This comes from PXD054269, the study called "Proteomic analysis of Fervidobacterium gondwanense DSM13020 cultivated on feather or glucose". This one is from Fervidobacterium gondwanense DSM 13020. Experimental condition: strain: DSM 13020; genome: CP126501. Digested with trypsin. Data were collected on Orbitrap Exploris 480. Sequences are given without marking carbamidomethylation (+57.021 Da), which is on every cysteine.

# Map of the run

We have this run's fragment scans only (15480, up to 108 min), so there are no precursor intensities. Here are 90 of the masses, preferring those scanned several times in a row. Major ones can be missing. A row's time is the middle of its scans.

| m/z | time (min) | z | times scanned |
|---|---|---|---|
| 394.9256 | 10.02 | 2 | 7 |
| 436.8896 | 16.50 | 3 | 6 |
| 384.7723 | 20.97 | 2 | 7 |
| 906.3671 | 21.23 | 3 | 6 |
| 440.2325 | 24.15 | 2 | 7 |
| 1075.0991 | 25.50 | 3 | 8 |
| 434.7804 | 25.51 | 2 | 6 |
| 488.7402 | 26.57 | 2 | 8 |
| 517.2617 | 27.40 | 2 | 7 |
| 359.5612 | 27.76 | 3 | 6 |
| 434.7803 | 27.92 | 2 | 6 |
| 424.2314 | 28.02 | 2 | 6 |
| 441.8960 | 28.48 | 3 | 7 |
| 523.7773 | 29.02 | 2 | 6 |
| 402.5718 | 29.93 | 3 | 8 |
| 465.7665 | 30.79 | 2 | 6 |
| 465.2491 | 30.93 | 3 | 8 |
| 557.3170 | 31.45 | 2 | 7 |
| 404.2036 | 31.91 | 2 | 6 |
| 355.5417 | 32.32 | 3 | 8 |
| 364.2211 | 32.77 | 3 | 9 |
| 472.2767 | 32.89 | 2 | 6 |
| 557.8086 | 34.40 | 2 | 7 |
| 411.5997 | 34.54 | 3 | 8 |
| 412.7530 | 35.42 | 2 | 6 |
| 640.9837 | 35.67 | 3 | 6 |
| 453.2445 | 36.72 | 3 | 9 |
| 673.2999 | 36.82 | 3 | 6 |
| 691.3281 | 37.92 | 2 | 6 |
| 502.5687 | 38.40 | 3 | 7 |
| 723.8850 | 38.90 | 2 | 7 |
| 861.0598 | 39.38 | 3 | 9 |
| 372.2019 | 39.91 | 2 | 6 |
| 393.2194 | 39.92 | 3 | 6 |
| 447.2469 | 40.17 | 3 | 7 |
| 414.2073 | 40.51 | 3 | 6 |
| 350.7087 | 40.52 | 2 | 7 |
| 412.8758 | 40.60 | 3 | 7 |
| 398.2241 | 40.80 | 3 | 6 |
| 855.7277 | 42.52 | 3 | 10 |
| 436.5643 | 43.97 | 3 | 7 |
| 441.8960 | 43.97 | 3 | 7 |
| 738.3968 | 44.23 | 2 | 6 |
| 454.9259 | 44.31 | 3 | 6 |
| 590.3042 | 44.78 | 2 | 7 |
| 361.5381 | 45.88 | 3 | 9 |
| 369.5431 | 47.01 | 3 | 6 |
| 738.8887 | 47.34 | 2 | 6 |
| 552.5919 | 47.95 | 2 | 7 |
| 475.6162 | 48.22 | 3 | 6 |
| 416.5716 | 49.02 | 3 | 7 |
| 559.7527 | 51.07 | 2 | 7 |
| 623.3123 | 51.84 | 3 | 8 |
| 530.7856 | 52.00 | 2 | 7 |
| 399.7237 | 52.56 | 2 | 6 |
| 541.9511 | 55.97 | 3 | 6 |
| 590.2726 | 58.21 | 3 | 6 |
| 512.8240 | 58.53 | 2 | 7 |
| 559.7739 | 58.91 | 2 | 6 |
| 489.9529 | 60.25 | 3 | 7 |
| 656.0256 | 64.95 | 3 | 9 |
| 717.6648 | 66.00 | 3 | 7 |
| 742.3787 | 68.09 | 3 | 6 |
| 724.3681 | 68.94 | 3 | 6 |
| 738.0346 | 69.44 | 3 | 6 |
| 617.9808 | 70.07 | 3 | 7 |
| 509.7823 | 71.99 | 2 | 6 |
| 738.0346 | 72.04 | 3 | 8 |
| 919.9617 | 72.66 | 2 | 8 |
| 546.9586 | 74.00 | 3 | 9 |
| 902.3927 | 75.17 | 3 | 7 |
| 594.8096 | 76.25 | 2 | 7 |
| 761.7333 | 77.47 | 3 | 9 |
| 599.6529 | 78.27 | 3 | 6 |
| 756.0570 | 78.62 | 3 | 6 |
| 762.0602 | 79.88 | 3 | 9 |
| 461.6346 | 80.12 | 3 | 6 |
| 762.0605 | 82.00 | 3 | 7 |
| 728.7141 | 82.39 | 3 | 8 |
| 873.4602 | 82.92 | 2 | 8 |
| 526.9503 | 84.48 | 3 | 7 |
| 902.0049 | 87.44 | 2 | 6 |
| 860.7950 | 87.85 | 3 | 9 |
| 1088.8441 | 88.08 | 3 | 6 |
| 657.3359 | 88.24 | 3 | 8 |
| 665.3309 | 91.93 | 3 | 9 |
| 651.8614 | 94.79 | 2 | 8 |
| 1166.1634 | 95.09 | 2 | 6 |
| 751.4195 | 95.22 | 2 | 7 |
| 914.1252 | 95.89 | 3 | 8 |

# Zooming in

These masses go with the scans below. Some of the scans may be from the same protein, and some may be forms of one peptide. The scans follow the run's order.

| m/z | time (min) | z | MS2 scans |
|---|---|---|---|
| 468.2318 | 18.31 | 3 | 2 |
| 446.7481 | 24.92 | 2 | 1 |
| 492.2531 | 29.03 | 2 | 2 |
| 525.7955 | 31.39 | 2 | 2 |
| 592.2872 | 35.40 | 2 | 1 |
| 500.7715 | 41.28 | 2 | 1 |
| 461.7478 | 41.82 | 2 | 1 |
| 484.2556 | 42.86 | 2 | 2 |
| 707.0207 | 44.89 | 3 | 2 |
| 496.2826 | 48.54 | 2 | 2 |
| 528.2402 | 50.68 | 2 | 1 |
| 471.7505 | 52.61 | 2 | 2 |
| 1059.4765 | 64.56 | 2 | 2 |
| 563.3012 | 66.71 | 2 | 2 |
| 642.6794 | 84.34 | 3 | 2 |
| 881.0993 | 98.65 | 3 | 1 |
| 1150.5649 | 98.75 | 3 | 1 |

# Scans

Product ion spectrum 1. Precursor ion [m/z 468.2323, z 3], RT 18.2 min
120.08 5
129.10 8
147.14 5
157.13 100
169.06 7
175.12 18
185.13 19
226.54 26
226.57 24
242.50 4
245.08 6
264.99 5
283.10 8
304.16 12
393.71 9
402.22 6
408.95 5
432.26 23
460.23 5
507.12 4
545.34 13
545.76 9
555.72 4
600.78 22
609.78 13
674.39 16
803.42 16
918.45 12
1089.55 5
What each peak is:
175.12	y1 +R
304.16	y2 +E
432.26	y3 +K
545.34	y4 +I
674.39	y5 +E
803.42	y6 +E
402.22	y6(2+)
918.45	y7 +D
609.78	y10(2+) +EGN
185.13	b2 +AI
600.78	y10-18(2+)
157.13	a2
245.08	DE internal
Likeliest peptide: AIEGNDEEIKER, probability 0.99

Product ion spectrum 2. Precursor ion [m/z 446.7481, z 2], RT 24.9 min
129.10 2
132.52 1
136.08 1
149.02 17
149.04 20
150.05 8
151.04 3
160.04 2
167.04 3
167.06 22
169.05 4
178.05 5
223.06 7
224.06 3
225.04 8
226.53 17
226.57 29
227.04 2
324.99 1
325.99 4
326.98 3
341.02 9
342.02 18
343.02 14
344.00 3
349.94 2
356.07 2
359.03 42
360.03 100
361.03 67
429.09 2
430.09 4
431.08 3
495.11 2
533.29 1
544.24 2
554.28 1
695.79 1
What each peak is: no ion series assigned
Likeliest peptide: unknown

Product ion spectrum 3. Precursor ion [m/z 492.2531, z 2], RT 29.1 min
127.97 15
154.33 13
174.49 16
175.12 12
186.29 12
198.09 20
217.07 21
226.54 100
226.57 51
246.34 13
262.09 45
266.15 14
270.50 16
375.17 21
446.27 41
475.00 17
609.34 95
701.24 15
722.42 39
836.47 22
What each peak is:
175.12	y1 +R
446.27	y4 +TVA
609.34	y5 +Y
722.42	y6 +I
836.47	y7 +N
262.09	b2 +M[Oxidation]N
375.17	b3 +I
198.09	b2-64
Likeliest peptide: M[Oxidation]NIYTVAR, probability 0.99

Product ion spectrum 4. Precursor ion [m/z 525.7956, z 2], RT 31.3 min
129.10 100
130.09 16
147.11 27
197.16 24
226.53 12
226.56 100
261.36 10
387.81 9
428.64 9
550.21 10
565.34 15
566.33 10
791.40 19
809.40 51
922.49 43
What each peak is:
147.11	y1 +K
565.34	y5
809.40	y7 +ED
922.49	y8 +I
791.40	b7
129.10	y1-18
130.09	y1-17
Likeliest peptide: KIEDFGTIK, probability 0.99

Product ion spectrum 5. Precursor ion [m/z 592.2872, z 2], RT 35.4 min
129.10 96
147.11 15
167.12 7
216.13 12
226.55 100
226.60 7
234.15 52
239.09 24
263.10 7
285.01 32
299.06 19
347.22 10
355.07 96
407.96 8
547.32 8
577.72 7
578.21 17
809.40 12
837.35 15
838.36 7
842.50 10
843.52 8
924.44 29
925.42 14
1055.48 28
What each peak is:
147.11	y1 +K
234.15	y2 +S
347.22	y3 +I
547.32	y5 +EA
809.40	y7 +FD
924.44	y8 +D
1055.48	y9 +M
837.35	b7
129.10	y1-18
216.13	y2-18
Likeliest peptide: KMDFDEAISK, probability 0.99

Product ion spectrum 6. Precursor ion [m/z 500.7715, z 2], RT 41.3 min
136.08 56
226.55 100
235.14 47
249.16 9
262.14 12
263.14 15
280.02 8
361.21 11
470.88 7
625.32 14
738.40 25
What each peak is:
262.14	y2 +DK
361.21	y3 +V
625.32	y5 +YT
738.40	y6 +I
263.14	b2 +VY
235.14	a2
136.08	Imm-Y
Likeliest peptide: VYIYTVDK, probability 0.99

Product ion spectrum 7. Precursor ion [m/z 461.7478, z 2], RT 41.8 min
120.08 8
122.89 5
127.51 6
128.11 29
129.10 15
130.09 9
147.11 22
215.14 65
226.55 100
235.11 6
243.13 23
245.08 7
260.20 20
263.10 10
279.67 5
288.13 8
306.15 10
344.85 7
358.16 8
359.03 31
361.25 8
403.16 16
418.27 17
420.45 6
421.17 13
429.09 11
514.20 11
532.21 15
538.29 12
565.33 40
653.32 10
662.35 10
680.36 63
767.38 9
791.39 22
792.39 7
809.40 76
Against scan 4, this peptide measures about 128.10 Da lighter. The peaks in common include that scan's y1, y5 and y7.
What each peak is:
147.11	y1 +K
260.20	y2 +I
361.25	y3 +T
418.27	y4 +G
565.33	y5 +F
680.36	y6 +D
809.40	y7 +E
243.13	b2 +IE
358.16	b3 +D
129.10	y1-18
130.09	y1-17
662.35	y6-18
791.39	y7-18
792.39	y7-17
215.14	a2
235.11	DF-28 internal
245.08	ED internal
263.10	DF internal
288.13	FGT-18 internal
306.15	FGT internal
421.17	DFGT internal
120.08	Imm-F
Likeliest peptide: IEDFGTIK, probability 0.99

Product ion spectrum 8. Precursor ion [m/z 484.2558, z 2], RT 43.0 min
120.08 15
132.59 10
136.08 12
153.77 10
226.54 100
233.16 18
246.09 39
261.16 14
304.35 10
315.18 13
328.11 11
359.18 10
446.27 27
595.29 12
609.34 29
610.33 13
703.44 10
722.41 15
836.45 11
Relative to scan 3, the neutral mass is about 15.99 Da lighter. Shared peaks include that scan's y4, y5 and y6. Shifted by that mass: scan 3's b2 to 246.09, b3 to 359.18.
What each peak is:
446.27	y4
609.34	y5 +Y
722.41	y6 +I
836.45	y7 +N
246.09	b2 +MN
359.18	b3 +I
136.08	Imm-Y
Likeliest peptide: MNIYTVAR, probability 0.99

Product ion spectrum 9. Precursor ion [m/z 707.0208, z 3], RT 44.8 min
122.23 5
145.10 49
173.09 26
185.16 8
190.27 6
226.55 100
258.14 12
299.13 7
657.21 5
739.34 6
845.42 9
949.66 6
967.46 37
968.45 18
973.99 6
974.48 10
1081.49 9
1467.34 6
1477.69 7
What each peak is:
967.46	y8
1081.49	y9 +N
1477.69	y13
739.34	y13(2+)
845.42	y15(2+) +VI
973.99	y18(2+) +SGI
173.09	b2 +TA
299.13	b4-18
145.10	a2
Likeliest peptide: TASGIVITASHNPPEYNGYK, probability 0.90

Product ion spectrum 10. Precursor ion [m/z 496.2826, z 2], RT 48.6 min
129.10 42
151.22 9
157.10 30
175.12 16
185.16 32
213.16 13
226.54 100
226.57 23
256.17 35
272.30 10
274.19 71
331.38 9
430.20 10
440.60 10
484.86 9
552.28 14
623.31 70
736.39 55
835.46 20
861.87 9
What each peak is:
175.12	y1 +R
274.19	y2 +V
552.28	y4 +YD
623.31	y5 +A
736.39	y6 +I
835.46	y7 +V
157.10	b2 +GV
256.17	b3 +V
129.10	a2
185.16	VI-28 internal
213.16	VI internal
Likeliest peptide: GVVIAYDVR, probability 0.99

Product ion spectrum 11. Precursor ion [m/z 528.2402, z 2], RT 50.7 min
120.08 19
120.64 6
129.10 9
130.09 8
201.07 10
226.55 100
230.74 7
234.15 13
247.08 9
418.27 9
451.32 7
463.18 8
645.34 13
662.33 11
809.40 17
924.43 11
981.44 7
Relative to scan 5, the neutral mass is about 128.09 Da lighter. Recurring here: that scan's y2, y7 and y8.
What each peak is:
234.15	y2 +SK
418.27	y4 +AI
662.33	y6 +DE
809.40	y7 +F
924.43	y8 +D
247.08	b2 +MD
129.10	y1-18
130.09	y1-17
463.18	FDEA internal
120.08	Imm-F
Likeliest peptide: MDFDEAISK, probability 0.99

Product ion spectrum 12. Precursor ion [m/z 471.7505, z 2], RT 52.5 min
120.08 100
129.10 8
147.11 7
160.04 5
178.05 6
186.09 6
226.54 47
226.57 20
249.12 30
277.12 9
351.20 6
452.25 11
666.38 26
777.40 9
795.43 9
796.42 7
What each peak is:
147.11	y1 +K
351.20	y3 +GF
452.25	y4 +T
666.38	y6 +TL
795.43	y7 +E
277.12	b2 +FE
129.10	y1-18
777.40	y7-18
249.12	a2
120.08	Imm-F
Likeliest peptide: FETLTGFK, probability 0.99

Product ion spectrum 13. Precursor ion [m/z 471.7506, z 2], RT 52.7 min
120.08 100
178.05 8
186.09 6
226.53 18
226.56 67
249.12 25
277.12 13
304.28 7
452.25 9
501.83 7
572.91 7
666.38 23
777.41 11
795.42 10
The same precursor as scan 12 and at about the same time. Recurring here: that scan's b2, y4, y6 and y7.
What each peak is:
452.25	y4
666.38	y6 +TL
795.42	y7 +E
277.12	b2 +FE
777.41	y7-18
249.12	a2
120.08	Imm-F
Likeliest peptide: FETLTGFK, probability 0.80

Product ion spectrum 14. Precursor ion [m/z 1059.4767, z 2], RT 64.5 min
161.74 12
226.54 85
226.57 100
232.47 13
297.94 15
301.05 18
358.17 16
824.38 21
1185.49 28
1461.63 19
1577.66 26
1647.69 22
What each peak is:
824.38	y7
1185.49	y10 +NSC
1461.63	y12 +YI
1647.69	y14 +AD
358.17	b4
Likeliest peptide: ATQGLADYINSCGEEYAQK, probability 0.90

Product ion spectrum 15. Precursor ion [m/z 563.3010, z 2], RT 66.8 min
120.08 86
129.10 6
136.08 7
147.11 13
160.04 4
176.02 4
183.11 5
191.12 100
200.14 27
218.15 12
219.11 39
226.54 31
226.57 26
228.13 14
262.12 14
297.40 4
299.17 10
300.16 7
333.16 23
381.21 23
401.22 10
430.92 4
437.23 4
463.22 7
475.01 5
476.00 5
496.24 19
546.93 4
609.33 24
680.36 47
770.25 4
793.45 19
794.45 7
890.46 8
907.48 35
What each peak is:
147.11	y1 +K
218.15	y2 +A
381.21	y3 +Y
496.24	y4 +D
609.33	y5 +L
680.36	y6 +A
793.45	y7 +L
907.48	y8 +N
219.11	b2 +AF
333.16	b3 +N
129.10	y1-18
200.14	y2-18
890.46	y8-17
191.12	a2
228.13	NL internal
262.12	FN internal
299.17	NLA internal
300.16	ALD internal
463.22	ALDY internal
120.08	Imm-F
136.08	Imm-Y
Likeliest peptide: AFNLALDYAK, probability 0.99

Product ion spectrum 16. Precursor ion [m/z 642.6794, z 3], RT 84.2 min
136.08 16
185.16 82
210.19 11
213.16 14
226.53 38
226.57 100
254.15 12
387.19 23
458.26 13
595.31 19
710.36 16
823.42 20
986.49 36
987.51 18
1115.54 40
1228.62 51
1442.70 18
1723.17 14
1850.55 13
What each peak is:
595.31	y4
710.36	y5 +D
823.42	y6 +I
986.49	y7 +Y
1115.54	y8 +E
1228.62	y9 +I
1442.70	y11 +DV
213.16	b2 +VI
185.16	a2
387.19	GTLD internal
136.08	Imm-Y
Likeliest peptide: VIGTLDVIEYIDYKER, probability 0.99

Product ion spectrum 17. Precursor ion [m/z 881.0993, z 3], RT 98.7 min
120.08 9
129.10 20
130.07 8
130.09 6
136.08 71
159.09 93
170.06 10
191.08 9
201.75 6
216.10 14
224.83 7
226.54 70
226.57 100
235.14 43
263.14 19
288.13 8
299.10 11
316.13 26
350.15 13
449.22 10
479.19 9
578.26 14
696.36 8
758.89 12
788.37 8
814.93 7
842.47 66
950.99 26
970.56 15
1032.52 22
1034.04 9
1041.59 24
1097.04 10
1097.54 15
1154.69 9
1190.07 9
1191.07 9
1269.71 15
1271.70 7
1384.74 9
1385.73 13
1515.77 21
What each peak is:
842.47	y7
970.56	y8 +K
1041.59	y9 +A
1154.69	y10 +I
1269.71	y11 +D
1384.74	y12 +D
1515.77	y13 +M
814.93	y14(2+) +I
950.99	y17(2+) +GSQ
1032.52	y18(2+) +Y
1097.04	y19(2+) +E
1190.07	y20(2+) +W
263.14	b2 +VY
449.22	b3 +W
578.26	b4 +E
129.10	y1-18
130.09	y1-17
235.14	a2
216.10	SQ internal
288.13	WE-28 internal
316.13	WE internal
350.15	YW internal
479.19	YWE internal
696.36	PIEENI internal
136.08	Imm-Y
159.09	Imm-W
1097.54	y19(2+) iso1
Likeliest peptide: VYWEYGSQIMDDIAKPIEENIK, probability 0.99

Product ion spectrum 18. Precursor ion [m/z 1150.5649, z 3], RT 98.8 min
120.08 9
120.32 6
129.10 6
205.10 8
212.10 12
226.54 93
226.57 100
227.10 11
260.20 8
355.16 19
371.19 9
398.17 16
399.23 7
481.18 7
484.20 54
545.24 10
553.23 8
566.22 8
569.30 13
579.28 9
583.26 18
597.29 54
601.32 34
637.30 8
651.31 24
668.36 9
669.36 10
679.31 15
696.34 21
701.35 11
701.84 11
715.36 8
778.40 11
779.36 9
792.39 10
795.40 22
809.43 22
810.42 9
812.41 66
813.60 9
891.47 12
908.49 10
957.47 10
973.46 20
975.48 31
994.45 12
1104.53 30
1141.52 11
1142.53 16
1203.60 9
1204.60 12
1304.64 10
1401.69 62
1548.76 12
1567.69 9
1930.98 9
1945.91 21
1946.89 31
What each peak is:
260.20	y2 +LK
601.32	y5 +PED
715.36	y6 +N
812.41	y7 +P
975.48	y8 +Y
1104.53	y9 +E
1203.60	y10 +V
1304.64	y11 +T
1401.69	y12 +P
701.35	y12(2+)
1548.76	y13 +F
1945.91	y17
973.46	y17(2+)
205.10	b2 +GF
583.26	b5 +TNY
696.34	b6 +I
809.43	b7 +I
908.49	b8 +V
129.10	y1-18
795.40	y7-17
957.47	y8-18
566.22	b5-17
679.31	b6-17
792.39	b7-17
891.47	b8-17
212.10	PN internal
227.10	PE internal
355.16	PEQ internal
371.19	QEI internal
398.17	PNGE internal
484.20	PEQE internal
545.24	PNGEF internal
597.29	PEQEI internal
120.08	Imm-F
1204.60	y10 iso1
Likeliest peptide: GFTNYIIVPEQEIPNGEFPTVEYPNPEDLK, probability 0.99

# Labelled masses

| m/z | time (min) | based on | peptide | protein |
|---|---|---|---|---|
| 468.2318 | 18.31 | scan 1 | AIEGNDEEIKER | Phosphoglucomutase (A0A1M7SMK2) |
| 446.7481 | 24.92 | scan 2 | unknown | - |
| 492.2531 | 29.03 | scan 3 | M[Oxidation]NIYTVAR | Phosphoglucomutase (A0A1M7SMK2) |
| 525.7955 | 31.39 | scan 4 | KIEDFGTIK | Phosphoglucomutase (A0A1M7SMK2) |
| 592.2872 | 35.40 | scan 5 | KMDFDEAISK | Phosphoglucomutase (A0A1M7SMK2) |
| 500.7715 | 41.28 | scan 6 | VYIYTVDK | Phosphoglucomutase (A0A1M7SMK2) |
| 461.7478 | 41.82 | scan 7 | IEDFGTIK | Phosphoglucomutase (A0A1M7SMK2) |
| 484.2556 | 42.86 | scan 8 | MNIYTVAR | Phosphoglucomutase (A0A1M7SMK2) |
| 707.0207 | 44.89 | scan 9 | TASGIVITASHNPPEYNGYK | Phosphoglucomutase (A0A1M7SMK2) |
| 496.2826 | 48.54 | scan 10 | GVVIAYDVR | Phosphoglucomutase (A0A1M7SMK2) |
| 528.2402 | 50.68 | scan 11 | MDFDEAISK | Phosphoglucomutase (A0A1M7SMK2) |
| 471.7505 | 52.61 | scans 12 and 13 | FETLTGFK | Phosphoglucomutase (A0A1M7SMK2) |
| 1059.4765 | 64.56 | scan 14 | ATQGLADYINSCGEEYAQK | Phosphoglucomutase (A0A1M7SMK2) |
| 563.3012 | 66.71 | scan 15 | AFNLALDYAK | Phosphoglucomutase (A0A1M7SMK2) |
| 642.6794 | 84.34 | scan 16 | VIGTLDVIEYIDYKER | Phosphoglucomutase (A0A1M7SMK2) |
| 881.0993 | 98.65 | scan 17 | VYWEYGSQIMDDIAKPIEENIK | Phosphoglucomutase (A0A1M7SMK2) |
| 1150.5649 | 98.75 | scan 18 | GFTNYIIVPEQEIPNGEFPTVEYPNPEDLK | Phosphoglucomutase (A0A1M7SMK2) |

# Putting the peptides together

- Scans 1, 3, 4, 5, 6, 7, 8, 9, 10, 11, 12, 14, 15, 16, 17 and 18: 15 peptides of Phosphoglucomutase (SAMN02745226_01092, A0A1M7SMK2). These scans cover residues 27-38, 61-96, 138-198, 252-291, 372-379, 482-497 and 543-550 of its 573 residues. Scan 13 may belong here too.